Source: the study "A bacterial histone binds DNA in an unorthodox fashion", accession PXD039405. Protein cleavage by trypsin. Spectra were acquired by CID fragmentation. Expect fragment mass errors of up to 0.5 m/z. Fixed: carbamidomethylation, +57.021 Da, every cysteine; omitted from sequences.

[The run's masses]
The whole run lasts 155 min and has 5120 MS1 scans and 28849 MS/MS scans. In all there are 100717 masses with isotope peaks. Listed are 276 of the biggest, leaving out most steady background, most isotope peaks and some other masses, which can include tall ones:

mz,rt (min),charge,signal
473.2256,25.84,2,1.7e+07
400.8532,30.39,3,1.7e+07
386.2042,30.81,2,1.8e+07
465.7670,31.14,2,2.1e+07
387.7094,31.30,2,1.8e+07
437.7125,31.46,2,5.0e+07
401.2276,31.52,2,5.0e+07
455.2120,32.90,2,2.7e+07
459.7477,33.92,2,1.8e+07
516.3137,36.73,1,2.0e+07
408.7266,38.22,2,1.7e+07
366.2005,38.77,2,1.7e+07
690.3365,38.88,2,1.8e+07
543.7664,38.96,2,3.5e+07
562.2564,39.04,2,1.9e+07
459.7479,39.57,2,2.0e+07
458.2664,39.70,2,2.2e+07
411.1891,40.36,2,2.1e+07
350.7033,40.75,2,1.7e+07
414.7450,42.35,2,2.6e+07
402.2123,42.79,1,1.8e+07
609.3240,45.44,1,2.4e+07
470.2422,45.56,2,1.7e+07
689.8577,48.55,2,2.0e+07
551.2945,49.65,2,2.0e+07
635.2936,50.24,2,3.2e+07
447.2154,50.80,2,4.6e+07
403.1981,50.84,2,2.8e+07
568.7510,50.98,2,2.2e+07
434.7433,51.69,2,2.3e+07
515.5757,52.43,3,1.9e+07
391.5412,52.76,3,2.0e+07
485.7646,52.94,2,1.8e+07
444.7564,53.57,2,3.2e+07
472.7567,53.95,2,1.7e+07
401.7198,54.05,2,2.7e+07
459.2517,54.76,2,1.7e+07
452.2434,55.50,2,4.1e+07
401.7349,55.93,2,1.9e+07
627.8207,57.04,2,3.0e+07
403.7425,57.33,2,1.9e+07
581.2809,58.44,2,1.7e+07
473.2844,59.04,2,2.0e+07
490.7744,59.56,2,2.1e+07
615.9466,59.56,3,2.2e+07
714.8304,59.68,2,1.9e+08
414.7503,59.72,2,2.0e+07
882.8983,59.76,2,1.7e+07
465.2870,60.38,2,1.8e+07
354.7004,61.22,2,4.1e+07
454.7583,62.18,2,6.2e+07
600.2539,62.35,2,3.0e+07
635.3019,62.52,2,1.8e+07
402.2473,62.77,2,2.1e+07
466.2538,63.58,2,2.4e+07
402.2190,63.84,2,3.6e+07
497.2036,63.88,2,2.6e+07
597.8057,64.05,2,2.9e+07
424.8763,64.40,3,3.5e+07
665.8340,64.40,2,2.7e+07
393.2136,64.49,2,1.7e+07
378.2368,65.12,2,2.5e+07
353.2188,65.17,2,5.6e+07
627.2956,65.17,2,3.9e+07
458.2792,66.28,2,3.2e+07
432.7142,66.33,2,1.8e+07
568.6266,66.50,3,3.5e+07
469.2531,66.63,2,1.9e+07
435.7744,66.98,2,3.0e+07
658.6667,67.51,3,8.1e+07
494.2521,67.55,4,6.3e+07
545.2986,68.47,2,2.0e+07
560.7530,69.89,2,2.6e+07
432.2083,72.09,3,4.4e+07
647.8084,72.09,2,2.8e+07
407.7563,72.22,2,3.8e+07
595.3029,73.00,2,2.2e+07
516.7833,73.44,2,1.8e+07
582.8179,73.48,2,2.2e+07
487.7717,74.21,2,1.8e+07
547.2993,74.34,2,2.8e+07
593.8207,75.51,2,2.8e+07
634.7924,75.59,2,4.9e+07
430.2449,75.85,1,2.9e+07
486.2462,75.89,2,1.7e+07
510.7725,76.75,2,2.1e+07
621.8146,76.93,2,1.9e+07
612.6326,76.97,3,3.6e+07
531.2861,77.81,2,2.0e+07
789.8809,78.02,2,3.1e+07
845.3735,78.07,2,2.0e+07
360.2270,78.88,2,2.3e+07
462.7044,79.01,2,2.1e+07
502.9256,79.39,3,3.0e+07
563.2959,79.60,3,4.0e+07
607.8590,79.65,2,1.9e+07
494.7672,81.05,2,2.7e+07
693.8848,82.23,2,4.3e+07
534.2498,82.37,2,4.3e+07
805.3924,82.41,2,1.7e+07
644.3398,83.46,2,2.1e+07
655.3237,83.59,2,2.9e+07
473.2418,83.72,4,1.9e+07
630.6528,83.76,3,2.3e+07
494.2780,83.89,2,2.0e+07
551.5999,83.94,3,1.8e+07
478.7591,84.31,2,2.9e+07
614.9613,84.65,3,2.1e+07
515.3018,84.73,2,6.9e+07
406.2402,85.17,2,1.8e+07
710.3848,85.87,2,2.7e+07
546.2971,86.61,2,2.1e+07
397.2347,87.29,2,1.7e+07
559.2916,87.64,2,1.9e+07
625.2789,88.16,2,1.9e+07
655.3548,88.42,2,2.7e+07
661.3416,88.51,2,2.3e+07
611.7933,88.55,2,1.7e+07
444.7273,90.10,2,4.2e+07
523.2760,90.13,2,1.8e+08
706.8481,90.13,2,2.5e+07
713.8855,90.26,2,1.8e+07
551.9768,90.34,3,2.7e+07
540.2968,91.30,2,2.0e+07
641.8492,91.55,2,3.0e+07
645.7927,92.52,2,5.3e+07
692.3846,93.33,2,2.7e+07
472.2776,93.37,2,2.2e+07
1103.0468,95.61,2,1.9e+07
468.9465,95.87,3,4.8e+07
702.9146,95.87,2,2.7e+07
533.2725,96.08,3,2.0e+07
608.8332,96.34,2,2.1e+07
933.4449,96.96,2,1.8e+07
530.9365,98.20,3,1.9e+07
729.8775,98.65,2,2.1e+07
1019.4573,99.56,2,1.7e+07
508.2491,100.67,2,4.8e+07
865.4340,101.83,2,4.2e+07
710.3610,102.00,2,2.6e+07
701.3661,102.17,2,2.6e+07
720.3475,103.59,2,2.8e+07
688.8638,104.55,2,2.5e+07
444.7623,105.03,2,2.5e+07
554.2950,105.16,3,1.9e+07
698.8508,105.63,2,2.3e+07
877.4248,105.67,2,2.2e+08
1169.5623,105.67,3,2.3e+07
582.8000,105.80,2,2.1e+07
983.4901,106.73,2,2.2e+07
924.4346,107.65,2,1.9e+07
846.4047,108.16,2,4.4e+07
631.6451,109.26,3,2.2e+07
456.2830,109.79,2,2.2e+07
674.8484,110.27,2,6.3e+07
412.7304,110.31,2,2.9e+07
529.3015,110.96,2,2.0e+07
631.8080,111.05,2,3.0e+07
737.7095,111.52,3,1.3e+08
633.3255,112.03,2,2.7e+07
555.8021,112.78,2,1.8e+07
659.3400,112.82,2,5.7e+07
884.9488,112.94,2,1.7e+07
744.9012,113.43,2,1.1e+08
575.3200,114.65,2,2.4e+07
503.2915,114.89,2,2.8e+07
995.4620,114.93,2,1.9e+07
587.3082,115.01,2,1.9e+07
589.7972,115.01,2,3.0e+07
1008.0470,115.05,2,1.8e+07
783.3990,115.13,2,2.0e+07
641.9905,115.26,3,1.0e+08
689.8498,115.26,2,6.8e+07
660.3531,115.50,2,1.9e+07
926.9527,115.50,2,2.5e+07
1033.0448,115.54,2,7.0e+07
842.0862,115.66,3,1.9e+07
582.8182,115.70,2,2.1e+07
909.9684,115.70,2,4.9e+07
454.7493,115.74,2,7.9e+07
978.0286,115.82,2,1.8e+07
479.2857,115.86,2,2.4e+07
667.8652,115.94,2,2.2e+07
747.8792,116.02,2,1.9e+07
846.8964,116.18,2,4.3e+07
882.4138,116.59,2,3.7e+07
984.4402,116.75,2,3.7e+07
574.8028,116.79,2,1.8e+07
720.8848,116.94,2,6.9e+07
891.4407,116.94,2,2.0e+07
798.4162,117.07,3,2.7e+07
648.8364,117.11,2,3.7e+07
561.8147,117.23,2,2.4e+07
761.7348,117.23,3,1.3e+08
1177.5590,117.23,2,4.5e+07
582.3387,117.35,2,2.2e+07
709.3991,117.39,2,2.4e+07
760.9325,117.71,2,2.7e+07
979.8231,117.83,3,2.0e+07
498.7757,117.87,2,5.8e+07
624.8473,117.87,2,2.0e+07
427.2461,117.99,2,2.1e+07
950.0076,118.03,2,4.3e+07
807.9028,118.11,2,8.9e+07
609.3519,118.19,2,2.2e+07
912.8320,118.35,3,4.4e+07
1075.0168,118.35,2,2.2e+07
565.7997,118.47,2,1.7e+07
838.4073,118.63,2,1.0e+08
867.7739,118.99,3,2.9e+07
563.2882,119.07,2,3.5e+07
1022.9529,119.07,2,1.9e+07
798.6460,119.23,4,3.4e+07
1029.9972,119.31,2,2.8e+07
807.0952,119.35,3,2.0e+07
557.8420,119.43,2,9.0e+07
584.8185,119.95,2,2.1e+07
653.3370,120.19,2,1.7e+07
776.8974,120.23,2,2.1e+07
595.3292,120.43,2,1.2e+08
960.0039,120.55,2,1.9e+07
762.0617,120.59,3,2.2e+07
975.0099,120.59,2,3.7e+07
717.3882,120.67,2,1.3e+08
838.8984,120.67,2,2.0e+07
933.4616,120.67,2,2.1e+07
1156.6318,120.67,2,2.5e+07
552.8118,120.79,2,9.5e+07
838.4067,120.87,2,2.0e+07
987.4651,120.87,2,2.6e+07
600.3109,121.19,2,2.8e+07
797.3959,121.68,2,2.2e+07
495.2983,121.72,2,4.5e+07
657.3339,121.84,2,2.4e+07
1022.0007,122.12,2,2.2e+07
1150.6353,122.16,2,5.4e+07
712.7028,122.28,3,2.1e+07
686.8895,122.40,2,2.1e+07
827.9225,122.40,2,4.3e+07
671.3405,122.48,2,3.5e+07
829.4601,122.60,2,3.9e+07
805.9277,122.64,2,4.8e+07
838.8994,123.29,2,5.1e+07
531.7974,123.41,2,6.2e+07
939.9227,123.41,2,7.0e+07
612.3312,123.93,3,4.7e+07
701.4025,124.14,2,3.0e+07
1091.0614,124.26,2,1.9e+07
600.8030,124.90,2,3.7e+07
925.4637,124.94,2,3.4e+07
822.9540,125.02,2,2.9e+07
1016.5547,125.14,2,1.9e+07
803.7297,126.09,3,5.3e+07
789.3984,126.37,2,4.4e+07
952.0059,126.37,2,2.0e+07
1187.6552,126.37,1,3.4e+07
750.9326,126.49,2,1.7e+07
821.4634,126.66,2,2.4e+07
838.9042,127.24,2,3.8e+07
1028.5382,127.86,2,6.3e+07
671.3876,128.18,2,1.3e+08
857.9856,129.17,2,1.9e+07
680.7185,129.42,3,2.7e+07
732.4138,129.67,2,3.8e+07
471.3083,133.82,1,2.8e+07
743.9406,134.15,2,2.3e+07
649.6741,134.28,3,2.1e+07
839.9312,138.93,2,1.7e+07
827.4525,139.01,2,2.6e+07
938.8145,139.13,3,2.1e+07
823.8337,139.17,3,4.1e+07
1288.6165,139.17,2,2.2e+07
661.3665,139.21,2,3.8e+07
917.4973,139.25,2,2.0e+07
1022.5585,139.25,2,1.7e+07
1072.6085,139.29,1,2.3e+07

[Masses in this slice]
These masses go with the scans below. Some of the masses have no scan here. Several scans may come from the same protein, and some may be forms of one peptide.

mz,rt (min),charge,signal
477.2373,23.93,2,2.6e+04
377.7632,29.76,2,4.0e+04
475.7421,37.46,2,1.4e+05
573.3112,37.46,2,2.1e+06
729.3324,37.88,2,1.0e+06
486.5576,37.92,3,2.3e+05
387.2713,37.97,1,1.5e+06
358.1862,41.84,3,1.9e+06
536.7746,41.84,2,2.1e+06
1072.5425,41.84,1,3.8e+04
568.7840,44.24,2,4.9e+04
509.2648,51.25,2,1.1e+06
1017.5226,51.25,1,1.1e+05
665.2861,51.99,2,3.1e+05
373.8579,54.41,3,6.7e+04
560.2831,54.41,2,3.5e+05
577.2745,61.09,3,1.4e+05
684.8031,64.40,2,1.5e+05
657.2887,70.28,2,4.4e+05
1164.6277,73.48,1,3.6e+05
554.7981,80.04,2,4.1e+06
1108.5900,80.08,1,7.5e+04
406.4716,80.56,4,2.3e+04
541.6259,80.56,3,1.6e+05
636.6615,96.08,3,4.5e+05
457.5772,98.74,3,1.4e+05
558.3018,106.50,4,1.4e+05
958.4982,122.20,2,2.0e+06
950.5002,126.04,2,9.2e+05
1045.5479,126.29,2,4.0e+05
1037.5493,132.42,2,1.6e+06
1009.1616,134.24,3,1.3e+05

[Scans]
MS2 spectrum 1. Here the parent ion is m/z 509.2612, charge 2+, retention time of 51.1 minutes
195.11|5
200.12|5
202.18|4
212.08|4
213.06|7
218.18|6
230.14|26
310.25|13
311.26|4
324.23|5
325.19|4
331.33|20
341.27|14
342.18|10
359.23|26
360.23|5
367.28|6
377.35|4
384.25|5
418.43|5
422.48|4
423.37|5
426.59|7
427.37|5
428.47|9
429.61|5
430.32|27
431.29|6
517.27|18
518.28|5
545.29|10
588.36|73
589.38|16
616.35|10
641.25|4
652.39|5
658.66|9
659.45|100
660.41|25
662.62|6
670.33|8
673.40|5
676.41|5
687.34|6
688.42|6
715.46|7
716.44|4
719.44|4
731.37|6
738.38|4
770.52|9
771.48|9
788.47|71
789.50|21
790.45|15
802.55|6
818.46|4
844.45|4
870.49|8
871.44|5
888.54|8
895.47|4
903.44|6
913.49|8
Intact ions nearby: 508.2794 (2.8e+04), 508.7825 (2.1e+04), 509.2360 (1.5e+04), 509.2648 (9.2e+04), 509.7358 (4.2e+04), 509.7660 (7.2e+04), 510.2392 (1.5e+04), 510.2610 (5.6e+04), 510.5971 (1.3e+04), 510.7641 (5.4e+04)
Assigned peaks:
659.45: y7
588.36: y6
788.47: y8
430.32: b4 or y4
230.14: b2
359.23: b3
660.41: y7 13C
789.50: y8 13C
331.33: y3
517.27: b5
589.38: y6 13C
341.27: b3-H2O
771.48: y8-NH3
770.52: y8-H2O
670.33: b7-NH3
213.06: b2-NH3
687.34: b7
218.18: y2
360.23: b3 13C
518.28: b5 13C
212.08: b2-H2O
202.18: a2
Proposed sequence: NDEASAVLAK
ID confidence: highly likely, 90%

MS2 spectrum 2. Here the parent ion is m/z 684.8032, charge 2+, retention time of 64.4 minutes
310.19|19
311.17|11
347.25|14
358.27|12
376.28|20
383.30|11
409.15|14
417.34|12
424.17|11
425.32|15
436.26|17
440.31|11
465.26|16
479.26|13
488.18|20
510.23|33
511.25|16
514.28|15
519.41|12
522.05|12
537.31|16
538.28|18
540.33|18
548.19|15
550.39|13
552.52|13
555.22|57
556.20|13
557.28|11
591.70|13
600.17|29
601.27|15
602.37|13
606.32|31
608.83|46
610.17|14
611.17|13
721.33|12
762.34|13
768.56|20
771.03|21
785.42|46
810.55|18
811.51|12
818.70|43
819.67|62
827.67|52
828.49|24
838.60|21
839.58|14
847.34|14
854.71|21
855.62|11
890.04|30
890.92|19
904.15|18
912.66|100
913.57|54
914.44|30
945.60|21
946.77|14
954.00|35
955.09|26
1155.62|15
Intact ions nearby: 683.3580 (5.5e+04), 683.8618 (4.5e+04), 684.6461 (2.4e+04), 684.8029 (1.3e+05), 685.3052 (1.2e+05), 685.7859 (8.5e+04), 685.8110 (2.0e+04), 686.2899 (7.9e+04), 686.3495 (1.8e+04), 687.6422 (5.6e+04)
Assigned peaks: no assignments
Proposed sequence: unknown

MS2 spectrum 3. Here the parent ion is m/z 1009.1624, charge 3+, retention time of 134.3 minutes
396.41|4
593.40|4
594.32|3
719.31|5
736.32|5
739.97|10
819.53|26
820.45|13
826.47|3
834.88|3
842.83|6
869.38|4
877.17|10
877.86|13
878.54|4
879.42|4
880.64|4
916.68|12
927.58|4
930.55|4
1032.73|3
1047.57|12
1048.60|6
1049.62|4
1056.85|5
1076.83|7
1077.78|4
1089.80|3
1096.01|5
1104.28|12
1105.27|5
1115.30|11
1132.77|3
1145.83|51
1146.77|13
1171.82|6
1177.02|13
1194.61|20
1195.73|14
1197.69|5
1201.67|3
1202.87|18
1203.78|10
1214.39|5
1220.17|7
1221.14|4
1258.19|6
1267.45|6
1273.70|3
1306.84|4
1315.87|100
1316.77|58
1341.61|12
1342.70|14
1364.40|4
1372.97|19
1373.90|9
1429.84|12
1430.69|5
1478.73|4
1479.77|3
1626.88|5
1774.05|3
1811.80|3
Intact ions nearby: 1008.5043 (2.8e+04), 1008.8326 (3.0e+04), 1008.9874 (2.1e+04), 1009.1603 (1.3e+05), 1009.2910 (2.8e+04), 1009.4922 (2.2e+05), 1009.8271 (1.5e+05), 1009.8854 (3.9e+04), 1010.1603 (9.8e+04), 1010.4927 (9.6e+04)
Assigned peaks:
1315.87: y21^2+
1145.83: y18^2+
819.53: y7
1194.61: y10
1372.97: y22^2+
1202.87: y19^2+
1195.73: y10 13C
820.45: y7 13C
877.86: y21^3+ or y14-H2O^2+
1047.57: y9
1341.61: y11
916.68: b15^2+
1104.28: b18^2+
739.97: y12^2+
1048.60: y9 13C
842.83: b14^2+
1258.19: y20-H2O^2+
736.32: b7
719.31: b7-NH3
930.55: y8-H2O
593.40: y5
1478.73: y12
396.41: b4
1479.77: y12 13C
1032.73: y16^2+
Proposed sequence: APLNPENPEQYFFHFFVEPEGVYVR
ID confidence: almost certain, 99%

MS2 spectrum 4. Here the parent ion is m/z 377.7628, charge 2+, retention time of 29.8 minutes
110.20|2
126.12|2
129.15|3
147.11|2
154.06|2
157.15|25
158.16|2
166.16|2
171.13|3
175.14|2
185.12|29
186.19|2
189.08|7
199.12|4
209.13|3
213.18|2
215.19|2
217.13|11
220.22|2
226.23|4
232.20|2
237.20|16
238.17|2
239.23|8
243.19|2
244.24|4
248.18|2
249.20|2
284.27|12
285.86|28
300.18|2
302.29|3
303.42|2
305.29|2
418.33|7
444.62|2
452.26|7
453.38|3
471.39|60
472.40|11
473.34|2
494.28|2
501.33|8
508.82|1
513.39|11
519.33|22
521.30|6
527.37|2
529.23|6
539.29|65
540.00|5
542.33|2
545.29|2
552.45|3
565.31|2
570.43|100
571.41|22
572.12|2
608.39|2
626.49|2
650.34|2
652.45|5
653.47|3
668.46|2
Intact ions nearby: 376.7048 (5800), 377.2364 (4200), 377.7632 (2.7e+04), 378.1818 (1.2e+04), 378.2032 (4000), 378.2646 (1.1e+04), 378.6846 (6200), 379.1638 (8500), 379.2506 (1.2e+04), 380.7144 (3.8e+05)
Assigned peaks:
570.43: y5
471.39: y4
185.12: b2
285.86: y5^2+
157.15: a2
571.41: y5 13C
284.27: b3
472.40: y4 13C
226.23: y2-H2O
244.24: y2
552.45: y5-H2O
129.15: y1-H2O
147.11: y1
Proposed sequence: ALVVKPK
ID confidence: highly likely, 95%

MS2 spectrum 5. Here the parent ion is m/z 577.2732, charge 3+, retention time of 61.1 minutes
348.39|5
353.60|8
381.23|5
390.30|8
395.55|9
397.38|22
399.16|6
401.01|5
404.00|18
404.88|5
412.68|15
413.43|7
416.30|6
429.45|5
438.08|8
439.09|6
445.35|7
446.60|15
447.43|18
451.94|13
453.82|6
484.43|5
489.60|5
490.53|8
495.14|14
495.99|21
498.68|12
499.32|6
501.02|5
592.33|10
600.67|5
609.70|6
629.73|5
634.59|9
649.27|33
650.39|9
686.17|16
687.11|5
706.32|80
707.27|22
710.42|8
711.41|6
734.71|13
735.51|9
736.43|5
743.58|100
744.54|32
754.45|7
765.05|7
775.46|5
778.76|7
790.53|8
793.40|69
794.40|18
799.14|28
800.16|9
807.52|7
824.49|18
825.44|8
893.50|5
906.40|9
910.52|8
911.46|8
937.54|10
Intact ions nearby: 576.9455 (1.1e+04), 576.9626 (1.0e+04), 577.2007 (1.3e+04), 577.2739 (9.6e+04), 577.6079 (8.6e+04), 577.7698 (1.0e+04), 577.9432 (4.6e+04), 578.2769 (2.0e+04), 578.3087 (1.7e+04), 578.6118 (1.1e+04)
Assigned peaks:
706.32: y6
793.40: y7
649.27: y5
707.27: y6 13C
397.38: y7^2+
794.40: y7 13C
824.49: b7
404.00: b7-H2O^2+
412.68: b7^2+
937.54: b8
592.33: y4
906.40: y8
634.59: b12^2+
650.39: y5 13C
825.44: b7 13C
453.82: y8^2+
Proposed sequence: LNHFPSQLSGGECQR
ID confidence: almost certain, 99%

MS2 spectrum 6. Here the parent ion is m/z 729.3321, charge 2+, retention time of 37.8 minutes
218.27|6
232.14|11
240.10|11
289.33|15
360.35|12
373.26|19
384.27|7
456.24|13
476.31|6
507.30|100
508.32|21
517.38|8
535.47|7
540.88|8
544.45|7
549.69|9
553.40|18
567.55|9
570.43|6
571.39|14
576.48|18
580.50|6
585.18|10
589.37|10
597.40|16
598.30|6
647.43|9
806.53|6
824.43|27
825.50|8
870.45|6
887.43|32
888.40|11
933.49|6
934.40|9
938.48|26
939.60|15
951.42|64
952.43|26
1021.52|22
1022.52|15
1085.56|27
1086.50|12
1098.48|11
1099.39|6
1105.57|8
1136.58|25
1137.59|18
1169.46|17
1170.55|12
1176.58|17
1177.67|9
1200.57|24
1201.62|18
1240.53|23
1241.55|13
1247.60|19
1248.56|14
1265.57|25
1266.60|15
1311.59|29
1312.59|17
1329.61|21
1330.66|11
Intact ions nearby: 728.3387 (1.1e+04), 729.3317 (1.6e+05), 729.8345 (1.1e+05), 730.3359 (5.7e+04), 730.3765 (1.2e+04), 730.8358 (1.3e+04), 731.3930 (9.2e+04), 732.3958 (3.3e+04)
Assigned peaks:
507.30: y5
951.42: b8
1311.59: b12
824.43: y8
1085.56: y10
938.48: y9
952.43: b8 13C
1200.57: y11
1240.53: b11
1329.61: y12
508.32: y5 13C
373.26: b3
1201.62: y11 13C
1169.46: b10
939.60: y9 13C
289.33: y3
1241.55: b11 13C
1086.50: y10 13C
360.35: y4
1170.55: b10 13C
1098.48: b9
240.10: b2-H2O
1330.66: y12 13C
934.40: b8-NH3
825.50: y8 13C
476.31: b8^2+
1099.39: b9 13C
806.53: y8-H2O
218.27: y2
933.49: b8-H2O
Proposed sequence: KEDM[+15.9949]NTTDFAAAK
ID confidence: almost certain, 99%

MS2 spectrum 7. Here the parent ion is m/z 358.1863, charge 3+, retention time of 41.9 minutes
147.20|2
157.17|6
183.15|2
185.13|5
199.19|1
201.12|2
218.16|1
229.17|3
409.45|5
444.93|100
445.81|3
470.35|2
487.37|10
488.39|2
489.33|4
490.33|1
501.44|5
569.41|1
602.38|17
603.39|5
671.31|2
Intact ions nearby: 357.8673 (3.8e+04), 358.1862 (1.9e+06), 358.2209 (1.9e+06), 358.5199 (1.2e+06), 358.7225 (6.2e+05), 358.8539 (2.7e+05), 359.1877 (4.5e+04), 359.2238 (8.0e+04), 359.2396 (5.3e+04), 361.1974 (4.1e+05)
Assigned peaks:
444.93: y8^2+
157.17: a2
409.45: y7^2+
501.44: y9^2+
185.13: b2
Proposed sequence: ALAFAHDEAK
ID confidence: almost certain, 99%

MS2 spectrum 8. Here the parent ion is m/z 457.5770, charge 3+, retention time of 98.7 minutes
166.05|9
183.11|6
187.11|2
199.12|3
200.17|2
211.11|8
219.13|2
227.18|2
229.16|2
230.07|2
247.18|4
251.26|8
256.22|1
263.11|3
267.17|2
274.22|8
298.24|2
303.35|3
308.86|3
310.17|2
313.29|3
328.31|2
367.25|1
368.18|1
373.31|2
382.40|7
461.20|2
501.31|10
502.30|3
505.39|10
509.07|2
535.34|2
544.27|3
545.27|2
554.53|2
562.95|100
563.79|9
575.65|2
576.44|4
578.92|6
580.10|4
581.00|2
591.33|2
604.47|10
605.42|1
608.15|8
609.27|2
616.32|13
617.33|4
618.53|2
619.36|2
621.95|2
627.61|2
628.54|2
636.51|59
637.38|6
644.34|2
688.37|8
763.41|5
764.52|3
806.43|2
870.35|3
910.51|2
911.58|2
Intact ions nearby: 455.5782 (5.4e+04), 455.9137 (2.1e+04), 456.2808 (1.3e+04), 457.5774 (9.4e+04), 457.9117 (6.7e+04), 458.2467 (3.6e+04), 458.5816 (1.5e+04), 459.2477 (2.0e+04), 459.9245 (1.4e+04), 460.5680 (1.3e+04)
Assigned peaks:
562.95: y9^2+
636.51: y10^2+
616.32: y5
505.39: y8^2+
501.31: y4
251.26: y4^2+
608.15: b5
382.40: y6^2+
763.41: y6
247.18: b2
617.33: y5 13C
308.86: y5^2+
870.35: b7
764.52: y6 13C
502.30: y4 13C
609.27: b5 13C
910.51: y7
461.20: b4
229.16: b2-H2O
Proposed sequence: VM[+15.9949]DVFFDVVRK
ID confidence: almost certain, 99%

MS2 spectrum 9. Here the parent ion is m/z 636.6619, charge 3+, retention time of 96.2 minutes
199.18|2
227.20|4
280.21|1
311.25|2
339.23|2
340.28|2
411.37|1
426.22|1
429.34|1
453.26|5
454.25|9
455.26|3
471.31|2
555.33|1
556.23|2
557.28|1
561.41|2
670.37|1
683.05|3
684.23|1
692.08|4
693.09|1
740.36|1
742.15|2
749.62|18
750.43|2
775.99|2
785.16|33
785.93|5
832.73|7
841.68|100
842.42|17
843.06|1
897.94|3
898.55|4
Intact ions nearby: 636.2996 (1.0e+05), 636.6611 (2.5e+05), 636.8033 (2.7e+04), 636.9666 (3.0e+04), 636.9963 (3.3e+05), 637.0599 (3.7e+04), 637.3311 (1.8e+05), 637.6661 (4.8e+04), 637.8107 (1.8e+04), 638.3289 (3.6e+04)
Assigned peaks:
841.68: y16^2+
785.16: y15^2+ or y7
749.62: y14^2+
692.08: y13^2+
898.55: y8
227.20: b2
683.05: y13-H2O^2+
897.94: y17^2+
561.41: y16^3+
199.18: a2
Proposed sequence: ILLADEPSGNLDIHTGDK
ID confidence: almost certain, 99%

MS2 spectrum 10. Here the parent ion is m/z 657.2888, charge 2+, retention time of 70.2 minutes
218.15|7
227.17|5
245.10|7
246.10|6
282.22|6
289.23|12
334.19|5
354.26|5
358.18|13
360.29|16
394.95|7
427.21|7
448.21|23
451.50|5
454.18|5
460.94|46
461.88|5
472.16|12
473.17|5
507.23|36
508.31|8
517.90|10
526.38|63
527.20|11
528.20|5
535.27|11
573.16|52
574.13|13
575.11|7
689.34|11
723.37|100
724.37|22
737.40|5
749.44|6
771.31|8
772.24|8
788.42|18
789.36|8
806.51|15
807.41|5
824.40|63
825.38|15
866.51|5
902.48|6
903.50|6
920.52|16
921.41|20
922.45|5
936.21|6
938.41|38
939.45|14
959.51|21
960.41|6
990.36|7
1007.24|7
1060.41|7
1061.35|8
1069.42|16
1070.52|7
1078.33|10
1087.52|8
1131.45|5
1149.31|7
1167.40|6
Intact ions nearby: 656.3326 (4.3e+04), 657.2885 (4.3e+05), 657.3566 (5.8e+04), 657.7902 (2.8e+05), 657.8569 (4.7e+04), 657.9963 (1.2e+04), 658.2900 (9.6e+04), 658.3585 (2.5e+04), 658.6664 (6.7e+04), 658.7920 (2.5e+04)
Against scan 6, this peptide measures about 144.09 Da lighter. Recurring here: scan 6's y2, y3, y4, y5, y8 and y9. Moved by the same mass: scan 6's b12 to 1167.40 (b11 here).
Assigned peaks:
723.37: y7
526.38: y10-H2O^2+
824.40: y8
573.16: b5-H2O
460.94: y9-H2O^2+
938.41: y9
507.23: y5
724.37: y7 13C
921.41: y9-NH3
920.52: y9-H2O
1069.42: y10
360.29: y4
825.38: y8 13C
939.45: y9 13C
358.18: b3-H2O
472.16: b4-H2O
289.23: y3
535.27: y10^2+
1078.33: b10-H2O
508.31: y5 13C
245.10: b2
218.15: y2
1070.52: y10 13C
1167.40: b11
227.17: b2-H2O
922.45: y9-NH3 13C
Proposed sequence: EDMNTTDFAAAK
ID confidence: almost certain, 99%

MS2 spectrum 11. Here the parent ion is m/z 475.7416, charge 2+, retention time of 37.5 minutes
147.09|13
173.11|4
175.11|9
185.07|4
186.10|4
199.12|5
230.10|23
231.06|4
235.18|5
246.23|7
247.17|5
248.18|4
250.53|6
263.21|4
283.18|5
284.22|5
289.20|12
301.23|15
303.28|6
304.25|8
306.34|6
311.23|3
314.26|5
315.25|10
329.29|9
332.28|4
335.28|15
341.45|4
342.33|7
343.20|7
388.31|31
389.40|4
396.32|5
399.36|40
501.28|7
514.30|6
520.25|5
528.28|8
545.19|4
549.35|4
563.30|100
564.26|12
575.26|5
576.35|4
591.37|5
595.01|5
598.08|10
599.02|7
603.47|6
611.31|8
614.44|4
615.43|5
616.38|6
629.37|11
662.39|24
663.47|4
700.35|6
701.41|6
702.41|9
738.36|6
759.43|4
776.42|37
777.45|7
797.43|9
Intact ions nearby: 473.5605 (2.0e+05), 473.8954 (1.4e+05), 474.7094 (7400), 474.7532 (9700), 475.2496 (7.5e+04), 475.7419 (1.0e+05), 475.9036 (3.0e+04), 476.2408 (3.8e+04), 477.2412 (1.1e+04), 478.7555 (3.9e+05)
Assigned peaks:
563.30: y5
776.42: y7
388.31: b4
662.39: y6
335.28: y3
147.09: y1 or a2
289.20: b3
564.26: y5 13C
175.11: b2
501.28: b5
777.45: y7 13C
700.35: b7-NH3
616.38: b6
759.43: y7-NH3
663.47: y6 13C
389.40: b4 13C
Proposed sequence: SSNVLDTSK
ID confidence: almost certain, 99%

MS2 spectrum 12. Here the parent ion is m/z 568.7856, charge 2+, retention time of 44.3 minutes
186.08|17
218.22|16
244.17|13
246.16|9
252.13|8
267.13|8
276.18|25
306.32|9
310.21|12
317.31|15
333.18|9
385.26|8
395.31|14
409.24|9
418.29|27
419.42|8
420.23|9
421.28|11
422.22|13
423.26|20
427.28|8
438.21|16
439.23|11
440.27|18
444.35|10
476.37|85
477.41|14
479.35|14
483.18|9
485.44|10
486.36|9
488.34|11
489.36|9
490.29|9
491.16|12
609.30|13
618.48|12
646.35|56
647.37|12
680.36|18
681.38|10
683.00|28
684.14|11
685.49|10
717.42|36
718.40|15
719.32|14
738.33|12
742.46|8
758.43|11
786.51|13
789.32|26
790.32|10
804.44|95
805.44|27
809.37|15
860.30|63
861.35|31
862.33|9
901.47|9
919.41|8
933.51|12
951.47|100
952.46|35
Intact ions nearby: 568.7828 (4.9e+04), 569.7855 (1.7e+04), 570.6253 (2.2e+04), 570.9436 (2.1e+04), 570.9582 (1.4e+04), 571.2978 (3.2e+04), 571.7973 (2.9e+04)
Assigned peaks:
951.47: y9
804.44: y8
476.37: y9^2+
646.35: y6
717.42: y7
952.46: y9 13C
805.44: y8 13C
418.29: y4
186.08: b2
218.22: y2
317.31: y3
718.40: y7 13C
647.37: y6 13C
933.51: y9-H2O
491.16: b5
333.18: b3
901.47: b9-H2O
420.23: b4
919.41: b9
419.42: y4 13C
Proposed sequence: GQM[+15.9949]SADLTVAK
ID confidence: almost certain, 99%

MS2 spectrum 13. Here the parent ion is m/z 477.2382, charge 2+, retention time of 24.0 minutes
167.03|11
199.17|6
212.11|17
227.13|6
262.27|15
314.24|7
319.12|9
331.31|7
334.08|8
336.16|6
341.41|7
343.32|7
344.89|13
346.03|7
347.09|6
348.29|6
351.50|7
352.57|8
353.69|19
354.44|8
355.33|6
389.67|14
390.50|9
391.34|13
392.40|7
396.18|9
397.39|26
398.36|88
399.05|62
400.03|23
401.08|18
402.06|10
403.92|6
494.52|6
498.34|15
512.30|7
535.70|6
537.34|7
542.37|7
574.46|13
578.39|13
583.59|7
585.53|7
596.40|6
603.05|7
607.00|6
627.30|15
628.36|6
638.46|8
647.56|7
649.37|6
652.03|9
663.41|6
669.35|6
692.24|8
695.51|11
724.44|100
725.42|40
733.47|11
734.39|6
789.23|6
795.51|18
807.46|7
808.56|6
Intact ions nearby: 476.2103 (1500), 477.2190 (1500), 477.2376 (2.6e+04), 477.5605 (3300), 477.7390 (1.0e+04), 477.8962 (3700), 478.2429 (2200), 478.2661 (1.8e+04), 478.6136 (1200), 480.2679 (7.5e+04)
Assigned peaks:
724.44: y6
398.36: y7^2+
399.05: y3
725.42: y6 13C
400.03: y3 13C
795.51: y7
212.11: b3-H2O
498.34: y4
627.30: y5
262.27: y2
537.34: b6-H2O
807.46: b8
628.36: y5 13C
Proposed sequence: ASAPEVHDK
ID confidence: almost certain, 99%

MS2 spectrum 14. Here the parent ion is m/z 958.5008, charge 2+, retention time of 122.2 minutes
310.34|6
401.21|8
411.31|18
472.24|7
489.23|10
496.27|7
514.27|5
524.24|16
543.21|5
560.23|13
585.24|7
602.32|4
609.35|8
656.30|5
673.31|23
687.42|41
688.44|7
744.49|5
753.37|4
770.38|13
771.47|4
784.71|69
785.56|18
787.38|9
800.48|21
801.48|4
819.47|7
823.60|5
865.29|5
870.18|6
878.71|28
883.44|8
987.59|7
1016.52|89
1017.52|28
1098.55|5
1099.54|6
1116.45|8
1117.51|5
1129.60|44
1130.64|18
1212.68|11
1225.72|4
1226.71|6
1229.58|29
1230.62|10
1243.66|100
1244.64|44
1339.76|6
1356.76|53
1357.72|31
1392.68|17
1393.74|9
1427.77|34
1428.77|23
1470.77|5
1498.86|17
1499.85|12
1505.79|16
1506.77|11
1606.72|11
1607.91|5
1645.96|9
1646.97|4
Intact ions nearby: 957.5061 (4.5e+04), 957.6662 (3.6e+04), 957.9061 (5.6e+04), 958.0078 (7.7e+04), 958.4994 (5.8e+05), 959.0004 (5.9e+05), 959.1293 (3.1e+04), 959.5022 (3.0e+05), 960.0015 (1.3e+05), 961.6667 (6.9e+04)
Assigned peaks:
1243.66: y10
1016.52: y8
1356.76: y11
1129.60: y9
1244.64: y10 13C
687.42: y5
1427.77: y12
1357.72: y11 13C
1229.58: b12
1017.52: y8 13C
673.31: b7
1428.77: y12 13C
800.48: y6
1130.64: y9 13C
411.31: y3
1498.86: y13
1392.68: b13
524.24: y4
1505.79: b14
770.38: b8-NH3
560.23: b6
1499.85: y13 13C
1506.77: b14 13C
1606.72: b15
1212.68: b12-NH3
489.23: b5
1230.62: b12 13C
1393.74: b13 13C
787.38: b8
1645.96: y14
401.21: b4-NH3
1116.45: b11
883.44: b9-NH3
688.44: y5 13C
987.59: b10
472.24: b5-NH3
1099.54: b11-NH3
310.34: y2
1226.71: y10-NH3
1339.76: y11-NH3
1607.91: b15 13C
823.60: y14^2+
1117.51: b11 13C
656.30: b7-NH3
1098.55: b11-H2O
543.21: b6-NH3
801.48: y6 13C
1646.97: y14 13C
1225.72: y10-H2O
771.47: b8-NH3 13C
Proposed sequence: AAQM[+15.9949]AALNLSEIYLTYK
ID confidence: almost certain, 99%

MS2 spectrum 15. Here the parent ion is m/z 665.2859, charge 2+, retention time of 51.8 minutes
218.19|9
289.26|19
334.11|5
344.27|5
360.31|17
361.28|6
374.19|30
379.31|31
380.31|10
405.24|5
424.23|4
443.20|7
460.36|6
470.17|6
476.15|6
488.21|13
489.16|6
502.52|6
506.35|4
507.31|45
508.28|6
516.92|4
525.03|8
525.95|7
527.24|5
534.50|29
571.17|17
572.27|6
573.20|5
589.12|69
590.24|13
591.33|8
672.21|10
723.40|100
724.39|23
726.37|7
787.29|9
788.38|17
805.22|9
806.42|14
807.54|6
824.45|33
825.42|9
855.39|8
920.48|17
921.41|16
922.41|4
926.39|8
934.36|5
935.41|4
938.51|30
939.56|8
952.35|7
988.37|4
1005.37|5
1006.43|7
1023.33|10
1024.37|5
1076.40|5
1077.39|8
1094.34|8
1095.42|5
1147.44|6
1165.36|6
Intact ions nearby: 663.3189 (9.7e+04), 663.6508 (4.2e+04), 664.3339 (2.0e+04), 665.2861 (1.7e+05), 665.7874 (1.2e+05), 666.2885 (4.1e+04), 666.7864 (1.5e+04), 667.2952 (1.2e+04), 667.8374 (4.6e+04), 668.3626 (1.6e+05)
Relative to scan 10, this peptide measures about 15.99 Da heavier. Shared peaks include that scan's y2, y3, y4, y5, y7, y8 and y9.
Assigned peaks:
723.40: y7
589.12: b5-H2O
507.31: y5
824.45: y8
374.19: b3-H2O
938.51: y9
534.50: y10-H2O^2+
724.39: y7 13C
289.26: y3
360.31: y4
920.48: y9-H2O
806.42: y8-H2O
488.21: b4-H2O
1023.33: b9-H2O
825.42: y8 13C
218.19: y2
805.22: b7-H2O
1094.34: b10-H2O
939.56: y9 13C
952.35: b8-H2O
807.54: y8-H2O 13C
361.28: y4 13C
508.28: y5 13C
Proposed sequence: EDM[+15.9949]NTTDFAAAK
ID confidence: almost certain, 99%

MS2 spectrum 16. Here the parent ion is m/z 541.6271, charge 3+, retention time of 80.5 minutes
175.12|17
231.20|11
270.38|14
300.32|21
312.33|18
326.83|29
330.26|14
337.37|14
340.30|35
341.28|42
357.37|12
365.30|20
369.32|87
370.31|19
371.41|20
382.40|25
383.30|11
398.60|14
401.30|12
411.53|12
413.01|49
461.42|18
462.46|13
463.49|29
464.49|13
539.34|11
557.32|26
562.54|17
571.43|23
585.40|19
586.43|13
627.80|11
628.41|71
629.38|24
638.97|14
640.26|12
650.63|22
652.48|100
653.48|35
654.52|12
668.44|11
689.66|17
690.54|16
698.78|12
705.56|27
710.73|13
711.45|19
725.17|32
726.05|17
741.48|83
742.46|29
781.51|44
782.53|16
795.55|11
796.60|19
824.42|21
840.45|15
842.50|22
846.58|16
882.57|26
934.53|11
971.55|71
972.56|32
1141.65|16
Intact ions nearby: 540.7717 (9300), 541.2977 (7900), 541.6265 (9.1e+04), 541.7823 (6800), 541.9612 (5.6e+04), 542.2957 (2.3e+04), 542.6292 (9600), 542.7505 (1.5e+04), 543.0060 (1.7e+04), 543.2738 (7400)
Assigned peaks:
652.48: y6
369.32: y3
741.48: b7
971.55: b9
628.41: b6
413.01: b8-H2O^2+
781.51: y7
653.48: y6 13C
972.56: b9 13C
725.17: b14^2+
742.46: b7 13C
882.57: y8
557.32: b5
629.38: b6 13C
571.43: b11^2+
842.50: b8
371.41: b7^2+
370.31: y3 13C
312.33: y2
175.12: y1
562.54: b11-H2O^2+
782.53: y7 13C
1141.65: b11
270.38: y5^2+ or b5-H2O^2+
698.78: y13^2+
539.34: y5
Proposed sequence: ARAEEALTELGLGHR
ID confidence: almost certain, 99%

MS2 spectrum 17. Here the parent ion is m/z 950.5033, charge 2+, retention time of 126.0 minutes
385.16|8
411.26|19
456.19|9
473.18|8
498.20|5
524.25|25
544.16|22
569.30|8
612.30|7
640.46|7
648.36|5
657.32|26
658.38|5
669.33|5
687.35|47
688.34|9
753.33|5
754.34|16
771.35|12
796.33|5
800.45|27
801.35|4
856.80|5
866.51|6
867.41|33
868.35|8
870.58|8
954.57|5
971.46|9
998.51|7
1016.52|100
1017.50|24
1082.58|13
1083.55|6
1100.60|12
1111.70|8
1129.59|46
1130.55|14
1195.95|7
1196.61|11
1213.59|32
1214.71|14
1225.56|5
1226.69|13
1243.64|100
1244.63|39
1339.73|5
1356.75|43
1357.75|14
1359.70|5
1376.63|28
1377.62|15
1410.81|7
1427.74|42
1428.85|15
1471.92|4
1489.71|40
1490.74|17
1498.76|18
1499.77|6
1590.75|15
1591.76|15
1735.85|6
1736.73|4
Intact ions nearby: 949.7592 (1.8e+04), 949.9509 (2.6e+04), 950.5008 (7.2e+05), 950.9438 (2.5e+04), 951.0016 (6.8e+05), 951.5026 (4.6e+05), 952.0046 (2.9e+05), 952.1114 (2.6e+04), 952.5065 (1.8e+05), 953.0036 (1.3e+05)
Relative to scan 14, this peptide measures about 16.00 Da lighter. Shared peaks include that scan's y5, y6, y8, y9, y10, y11, y12 and y13. Shifted by that mass: that scan's b5 to 473.18, b6 to 544.16, b7 to 657.32, b8 to 771.35, b10 to 971.46.
Assigned peaks:
1016.52: y8
1243.64: y10
687.35: y5
1129.59: y9
1356.75: y11
1427.74: y12
1489.71: b14
1244.63: y10 13C
867.41: b9-NH3
1213.59: b12
1376.63: b13
800.45: y6
657.32: b7
524.25: y4
1017.50: y8 13C
544.16: b6
411.26: y3
1498.76: y13
1490.74: b14 13C
754.34: b8-NH3
1377.62: b13 13C
1428.85: y12 13C
1591.76: b15 13C
1590.75: b15
1357.75: y11 13C
1130.55: y9 13C
1214.71: b12 13C
1226.69: y10-NH3
1082.58: b11-H2O
1100.60: b11
771.35: b8
1196.61: b12-NH3
456.19: b5-NH3
688.34: y5 13C
971.46: b10
870.58: y15-H2O^2+
473.18: b5
385.16: b4-NH3
868.35: b9-NH3 13C
640.46: b7-NH3
998.51: y8-H2O
1410.81: y12-NH3
1735.85: b16-H2O
1499.77: y13 13C
866.51: b9-H2O
1339.73: y11-NH3
1225.56: y10-H2O
753.33: b8-H2O
658.38: b7 13C
954.57: b10-NH3
1359.70: b13-NH3
669.33: y5-H2O
1736.73: b16-H2O 13C
801.35: y6 13C
Proposed sequence: AAQMAALNLSEIYLTYK
ID confidence: almost certain, 99%

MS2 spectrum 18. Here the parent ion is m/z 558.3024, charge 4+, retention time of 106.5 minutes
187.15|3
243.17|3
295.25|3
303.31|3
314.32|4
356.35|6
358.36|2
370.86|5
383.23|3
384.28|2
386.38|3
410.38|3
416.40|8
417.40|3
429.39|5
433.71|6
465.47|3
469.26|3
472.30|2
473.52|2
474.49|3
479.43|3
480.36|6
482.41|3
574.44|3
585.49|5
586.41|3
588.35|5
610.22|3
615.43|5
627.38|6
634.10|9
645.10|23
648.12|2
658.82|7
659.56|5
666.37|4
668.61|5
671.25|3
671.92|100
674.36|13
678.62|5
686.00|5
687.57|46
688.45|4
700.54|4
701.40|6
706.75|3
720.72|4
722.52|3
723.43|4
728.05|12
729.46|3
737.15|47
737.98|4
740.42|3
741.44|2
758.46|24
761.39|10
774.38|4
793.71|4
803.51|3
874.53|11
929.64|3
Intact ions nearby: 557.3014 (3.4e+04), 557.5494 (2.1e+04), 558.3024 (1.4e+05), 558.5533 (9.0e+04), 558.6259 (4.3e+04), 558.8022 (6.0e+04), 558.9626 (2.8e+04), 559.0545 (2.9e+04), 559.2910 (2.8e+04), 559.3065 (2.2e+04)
Assigned peaks:
737.15: y13^2+
687.57: y12^2+
758.46: b7
645.10: b6
728.05: y13-H2O^2+
634.10: b13-H2O^2+
627.38: b6-H2O
303.31: y2
Proposed sequence: ISTNQTIVGSLGLDYHLDRK
ID confidence: almost certain, 99%

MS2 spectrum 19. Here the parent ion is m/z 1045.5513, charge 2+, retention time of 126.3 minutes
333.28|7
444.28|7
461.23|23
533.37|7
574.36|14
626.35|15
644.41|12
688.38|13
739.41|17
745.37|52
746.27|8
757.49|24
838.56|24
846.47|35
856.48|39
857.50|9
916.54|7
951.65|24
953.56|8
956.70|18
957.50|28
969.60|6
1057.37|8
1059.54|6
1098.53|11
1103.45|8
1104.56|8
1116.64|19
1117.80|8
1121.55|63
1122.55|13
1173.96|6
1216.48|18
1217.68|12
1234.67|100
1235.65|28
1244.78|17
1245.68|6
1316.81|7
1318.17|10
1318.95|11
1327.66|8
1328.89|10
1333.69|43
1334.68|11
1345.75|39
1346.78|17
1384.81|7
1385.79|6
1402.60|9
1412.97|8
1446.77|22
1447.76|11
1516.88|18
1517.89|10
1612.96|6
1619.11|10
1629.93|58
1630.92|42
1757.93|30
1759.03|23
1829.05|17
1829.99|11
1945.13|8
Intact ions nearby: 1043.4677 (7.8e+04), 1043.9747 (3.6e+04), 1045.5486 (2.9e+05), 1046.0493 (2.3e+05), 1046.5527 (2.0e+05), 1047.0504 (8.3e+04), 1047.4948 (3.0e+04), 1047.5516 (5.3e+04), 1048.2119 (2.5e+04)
Assigned peaks:
1234.67: y11
1121.55: y10
1629.93: b16
745.37: y7
1333.69: y12
1630.92: b16 13C
1345.75: b13
856.48: b9
846.47: y8
1757.93: b17
1235.65: y11 13C
957.50: y9-NH3
951.65: b10-H2O
838.56: b9-H2O
757.49: b8
1759.03: b17 13C
461.23: y4
1446.77: y13
1116.64: b11
1516.88: b15
1244.78: b12
1829.05: b18
739.41: b8-H2O
1346.78: b13 13C
626.35: b7-H2O
574.36: y5
1122.55: y10 13C
688.38: y6
644.41: b7
1447.76: y13 13C
1829.99: b18 13C
1334.68: y12 13C
1098.53: b11-H2O
1517.89: y14
857.50: b9 13C
1104.56: y10-NH3
1117.80: b11 13C
746.27: y7 13C
1327.66: b13-H2O
333.28: y3
1384.81: b14-H2O
1316.81: y12-NH3
1245.68: b12 13C
969.60: b10
1612.96: b16-NH3
Proposed sequence: SGDVLTALVLM[+15.9949]QTGNIQADK
ID confidence: almost certain, 99%

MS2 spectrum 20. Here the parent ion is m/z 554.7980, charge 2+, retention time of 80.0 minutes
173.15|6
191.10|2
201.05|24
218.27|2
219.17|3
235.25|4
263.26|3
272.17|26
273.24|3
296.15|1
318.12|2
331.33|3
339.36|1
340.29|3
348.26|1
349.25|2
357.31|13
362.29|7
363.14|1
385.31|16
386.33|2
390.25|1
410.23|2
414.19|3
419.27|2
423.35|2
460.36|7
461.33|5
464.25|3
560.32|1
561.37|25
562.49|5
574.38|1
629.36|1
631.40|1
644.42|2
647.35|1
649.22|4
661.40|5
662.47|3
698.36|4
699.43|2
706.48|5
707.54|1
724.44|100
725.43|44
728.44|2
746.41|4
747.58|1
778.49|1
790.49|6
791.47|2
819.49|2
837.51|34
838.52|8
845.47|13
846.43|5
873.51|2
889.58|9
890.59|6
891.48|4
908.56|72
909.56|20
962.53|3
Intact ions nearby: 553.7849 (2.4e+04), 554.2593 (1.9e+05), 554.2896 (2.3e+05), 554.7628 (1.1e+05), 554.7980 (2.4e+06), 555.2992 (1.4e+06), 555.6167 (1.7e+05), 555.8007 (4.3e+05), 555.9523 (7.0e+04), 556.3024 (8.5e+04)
Assigned peaks:
724.44: y6
908.56: y8
725.43: y6 13C
837.51: y7
272.17: b3
561.37: y5
201.05: b2
909.56: y8 13C
385.31: b4
357.31: a4
838.52: y7 13C
460.36: y4
173.15: a2
562.49: y5 13C
706.48: y6-H2O
649.22: b6
331.33: y3
962.53: b9
386.33: b4 13C
707.54: y6-H2O 13C
Proposed sequence: AEALYTEIAK
ID confidence: almost certain, 99%

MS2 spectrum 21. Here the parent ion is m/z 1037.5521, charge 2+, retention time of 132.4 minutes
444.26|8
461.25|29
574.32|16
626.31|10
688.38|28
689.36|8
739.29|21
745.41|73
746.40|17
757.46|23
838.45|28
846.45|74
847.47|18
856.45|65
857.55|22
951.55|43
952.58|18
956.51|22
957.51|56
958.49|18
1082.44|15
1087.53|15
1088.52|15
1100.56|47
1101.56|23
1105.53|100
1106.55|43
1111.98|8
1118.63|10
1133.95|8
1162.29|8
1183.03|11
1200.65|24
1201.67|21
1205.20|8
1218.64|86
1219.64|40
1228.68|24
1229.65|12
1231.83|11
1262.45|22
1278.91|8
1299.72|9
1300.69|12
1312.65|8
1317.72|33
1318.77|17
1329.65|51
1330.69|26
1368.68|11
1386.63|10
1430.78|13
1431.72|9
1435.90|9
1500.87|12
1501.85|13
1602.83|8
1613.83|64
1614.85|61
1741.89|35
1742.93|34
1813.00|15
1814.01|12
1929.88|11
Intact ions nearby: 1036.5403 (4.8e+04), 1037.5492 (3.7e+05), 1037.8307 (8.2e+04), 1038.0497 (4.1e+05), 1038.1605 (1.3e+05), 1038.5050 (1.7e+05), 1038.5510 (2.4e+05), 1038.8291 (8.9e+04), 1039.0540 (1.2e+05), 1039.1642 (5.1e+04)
Against scan 19, the neutral mass is about 16.00 Da lighter. The peaks in common include that scan's b8, b9, y4, y5, y6, y7 and y8. Shifted by that mass: that scan's b11 to 1100.56, b12 to 1228.68, b13 to 1329.65, b15 to 1500.87, b16 to 1613.83.
Assigned peaks:
1105.53: y10
1218.64: y11
846.45: y8
745.41: y7
856.45: b9
1613.83: b16
1614.85: b16 13C
957.51: y9-NH3
1329.65: b13
1100.56: b11
951.55: b10-H2O
1106.55: y10 13C
1219.64: y11 13C
1741.89: b17
1742.93: b17 13C
1317.72: y12
461.25: y4
838.45: b9-H2O
688.38: y6
1330.69: b13 13C
1228.68: b12
1200.65: y11-H2O or a12
757.46: b8
1101.56: b11 13C
857.55: b9 13C
956.51: y9-H2O or y18-H2O^2+
739.29: b8-H2O
952.58: b10-H2O 13C
847.47: y8 13C
958.49: y9-NH3 13C
1318.77: y12 13C
746.40: y7 13C
574.32: y5
1813.00: b18
1087.53: y10-H2O
1430.78: y13
1501.85: y14
1814.01: b18 13C
1229.65: b12 13C
1300.69: y12-NH3
1500.87: b15
1368.68: b14-H2O
626.31: b7-H2O
1386.63: b14
1431.72: y13 13C
1299.72: y12-H2O
689.36: y6 13C
444.26: a5 or y4-NH3
1312.65: b13-NH3
1602.83: y15
Proposed sequence: SGDVLTALVLMQTGNIQADK
ID confidence: almost certain, 99%

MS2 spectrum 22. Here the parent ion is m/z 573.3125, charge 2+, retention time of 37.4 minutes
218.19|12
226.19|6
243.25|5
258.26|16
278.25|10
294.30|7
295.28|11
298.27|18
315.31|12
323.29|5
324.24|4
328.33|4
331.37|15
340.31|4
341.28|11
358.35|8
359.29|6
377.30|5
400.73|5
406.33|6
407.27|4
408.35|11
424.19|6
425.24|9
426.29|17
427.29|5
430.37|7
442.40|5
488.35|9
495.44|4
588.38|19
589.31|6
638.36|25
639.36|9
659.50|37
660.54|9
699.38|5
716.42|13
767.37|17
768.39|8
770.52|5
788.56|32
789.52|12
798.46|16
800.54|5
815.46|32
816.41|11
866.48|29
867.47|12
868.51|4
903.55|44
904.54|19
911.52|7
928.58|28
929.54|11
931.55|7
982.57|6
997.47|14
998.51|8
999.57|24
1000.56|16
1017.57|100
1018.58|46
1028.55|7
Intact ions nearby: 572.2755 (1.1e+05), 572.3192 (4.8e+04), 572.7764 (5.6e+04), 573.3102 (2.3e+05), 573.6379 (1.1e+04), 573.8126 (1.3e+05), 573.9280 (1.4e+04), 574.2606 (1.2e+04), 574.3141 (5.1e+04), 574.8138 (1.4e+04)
Relative to scan 1, this peptide measures about 128.10 Da heavier. The peaks in common include scan 1's y2, y3, y6, y7 and y8. Shifted by that mass: scan 1's b2 to 358.35 (b3 here), b7 to 815.46 (b8 here).
Assigned peaks:
1017.57: y10
1018.58: y10 13C
903.55: y9
659.50: y7
815.46: b8
788.56: y8
928.58: b9
999.57: b10
904.54: y9 13C
588.38: y6
798.46: b8-NH3
331.37: y3
716.42: b7
789.52: y8 13C
218.19: y2
816.41: b8 13C
341.28: b3-NH3
929.54: b9 13C
408.35: b8^2+
660.54: y7 13C
358.35: b3
430.37: y4
911.52: b9-NH3
226.19: b2-NH3
589.31: y6 13C
982.57: b10-NH3
770.52: y8-H2O
243.25: b2
699.38: b7-NH3
340.31: b3-H2O
Proposed sequence: KNDEASAVLAK
ID confidence: almost certain, 99%

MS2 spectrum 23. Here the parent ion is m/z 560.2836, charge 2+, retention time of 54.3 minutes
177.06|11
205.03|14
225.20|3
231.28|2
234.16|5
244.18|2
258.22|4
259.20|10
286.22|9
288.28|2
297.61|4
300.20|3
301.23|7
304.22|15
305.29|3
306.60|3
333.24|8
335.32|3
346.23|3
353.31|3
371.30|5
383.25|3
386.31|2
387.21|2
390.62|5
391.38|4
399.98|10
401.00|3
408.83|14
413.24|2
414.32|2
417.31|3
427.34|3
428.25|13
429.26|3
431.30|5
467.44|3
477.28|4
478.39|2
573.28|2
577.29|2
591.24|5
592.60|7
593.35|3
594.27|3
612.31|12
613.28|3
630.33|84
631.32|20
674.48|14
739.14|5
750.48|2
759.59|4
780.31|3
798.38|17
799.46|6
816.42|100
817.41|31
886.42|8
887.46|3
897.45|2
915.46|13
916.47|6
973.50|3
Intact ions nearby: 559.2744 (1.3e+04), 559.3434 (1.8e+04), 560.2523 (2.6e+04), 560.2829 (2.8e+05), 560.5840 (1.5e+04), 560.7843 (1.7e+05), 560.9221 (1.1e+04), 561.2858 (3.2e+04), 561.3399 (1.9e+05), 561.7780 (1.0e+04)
Assigned peaks:
816.42: y7
630.33: y6
817.41: y7 13C
631.32: y6 13C
798.38: y7-H2O
304.22: b3
674.48: b6-H2O
408.83: y7^2+
205.03: b2
915.46: y8
428.25: y4
612.31: y6-H2O
177.06: a2
399.98: y7-H2O^2+
286.22: b3-H2O
886.42: b8
916.47: y8 13C
371.30: y3
591.24: b5
234.16: y2
429.26: y4 13C
887.46: b8 13C
973.50: b9
897.45: y8-H2O
573.28: b5-H2O
Proposed sequence: GFVWTTGHSK
ID confidence: almost certain, 99%

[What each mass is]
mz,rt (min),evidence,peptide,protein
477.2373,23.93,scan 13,ASAPEVHDK,rsmJ
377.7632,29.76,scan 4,ALVVKPK,"ABC-type transporter, ATP-binding protein (Q6MQW2)"
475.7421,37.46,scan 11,SSNVLDTSK,Uncharacterized protein (Q6MK77)
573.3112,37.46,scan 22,KNDEASAVLAK,Uncharacterized protein (Q6MLI0)
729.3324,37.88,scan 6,KEDM[+15.9949]NTTDFAAAK,Uncharacterized protein (Q6MLI0)
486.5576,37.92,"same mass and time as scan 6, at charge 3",KEDM[+15.9949]NTTDFAAAK,Uncharacterized protein (Q6MLI0)
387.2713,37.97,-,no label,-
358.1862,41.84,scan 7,ALAFAHDEAK,Uncharacterized protein (Q6MLI0)
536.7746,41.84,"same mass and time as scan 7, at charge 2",ALAFAHDEAK,Uncharacterized protein (Q6MLI0)
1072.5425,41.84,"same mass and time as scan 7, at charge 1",ALAFAHDEAK,Uncharacterized protein (Q6MLI0)
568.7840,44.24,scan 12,GQM[+15.9949]SADLTVAK,Uncharacterized protein (Q6MK77)
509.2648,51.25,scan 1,NDEASAVLAK,Uncharacterized protein (Q6MLI0)
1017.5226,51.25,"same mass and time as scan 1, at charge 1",NDEASAVLAK,Uncharacterized protein (Q6MLI0)
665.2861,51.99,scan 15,EDM[+15.9949]NTTDFAAAK,Uncharacterized protein (Q6MLI0)
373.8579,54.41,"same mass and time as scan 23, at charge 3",GFVWTTGHSK,Uncharacterized protein (Q6MLI0)
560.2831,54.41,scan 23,GFVWTTGHSK,Uncharacterized protein (Q6MLI0)
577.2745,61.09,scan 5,LNHFPSQLSGGECQR,"ABC-type transporter, ATP-binding protein (Q6MQW2)"
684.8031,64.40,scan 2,no label,-
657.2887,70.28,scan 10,EDMNTTDFAAAK,Uncharacterized protein (Q6MLI0)
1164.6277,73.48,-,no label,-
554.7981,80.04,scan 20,AEALYTEIAK,Uncharacterized protein (Q6MLI0)
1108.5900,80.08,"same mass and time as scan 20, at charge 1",AEALYTEIAK,Uncharacterized protein (Q6MLI0)
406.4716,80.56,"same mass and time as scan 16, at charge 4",ARAEEALTELGLGHR,"ABC-type transporter, ATP-binding protein (Q6MQW2)"
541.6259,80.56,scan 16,ARAEEALTELGLGHR,"ABC-type transporter, ATP-binding protein (Q6MQW2)"
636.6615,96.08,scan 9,ILLADEPSGNLDIHTGDK,"ABC-type transporter, ATP-binding protein (Q6MQW2)"
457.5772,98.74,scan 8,VM[+15.9949]DVFFDVVRK,"ABC-type transporter, ATP-binding protein (Q6MQW2)"
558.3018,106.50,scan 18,ISTNQTIVGSLGLDYHLDRK,Uncharacterized protein (Q6MK77)
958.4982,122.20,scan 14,AAQM[+15.9949]AALNLSEIYLTYK,Uncharacterized protein (Q6MLI0)
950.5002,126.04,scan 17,AAQMAALNLSEIYLTYK,Uncharacterized protein (Q6MLI0)
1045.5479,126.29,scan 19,SGDVLTALVLM[+15.9949]QTGNIQADK,Uncharacterized protein (Q6MLI0)
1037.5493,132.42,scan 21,SGDVLTALVLMQTGNIQADK,Uncharacterized protein (Q6MLI0)
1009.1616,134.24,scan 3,APLNPENPEQYFFHFFVEPEGVYVR,rsmJ

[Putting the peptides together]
- Scans 1, 6, 7, 10, 14, 15, 17, 19, 20, 21, 22 and 23: 9 peptides of Uncharacterized protein (Bd2030, Q6MLI0). These scans cover residues 23-32, 135-162, 169-188, 206-215 and 231-253 of its 268 residues.
- Scans 3 and 13: 2 peptides of Ribosomal RNA small subunit methyltransferase J (rsmJ, Q6MQB7). These scans cover residues 16-24 and 34-58 of its 252 residues.
- Scans 4, 5, 8, 9 and 16: 5 peptides of ABC-type transporter, ATP-binding protein (Bd0341, Q6MQW2). These scans cover residues 119-148 and 154-189 of its 221 residues.
- Scans 11, 12 and 18: 3 peptides of Uncharacterized protein (Bd2533, Q6MK77). These scans cover residues 137-147 and 280-308 of its 341 residues.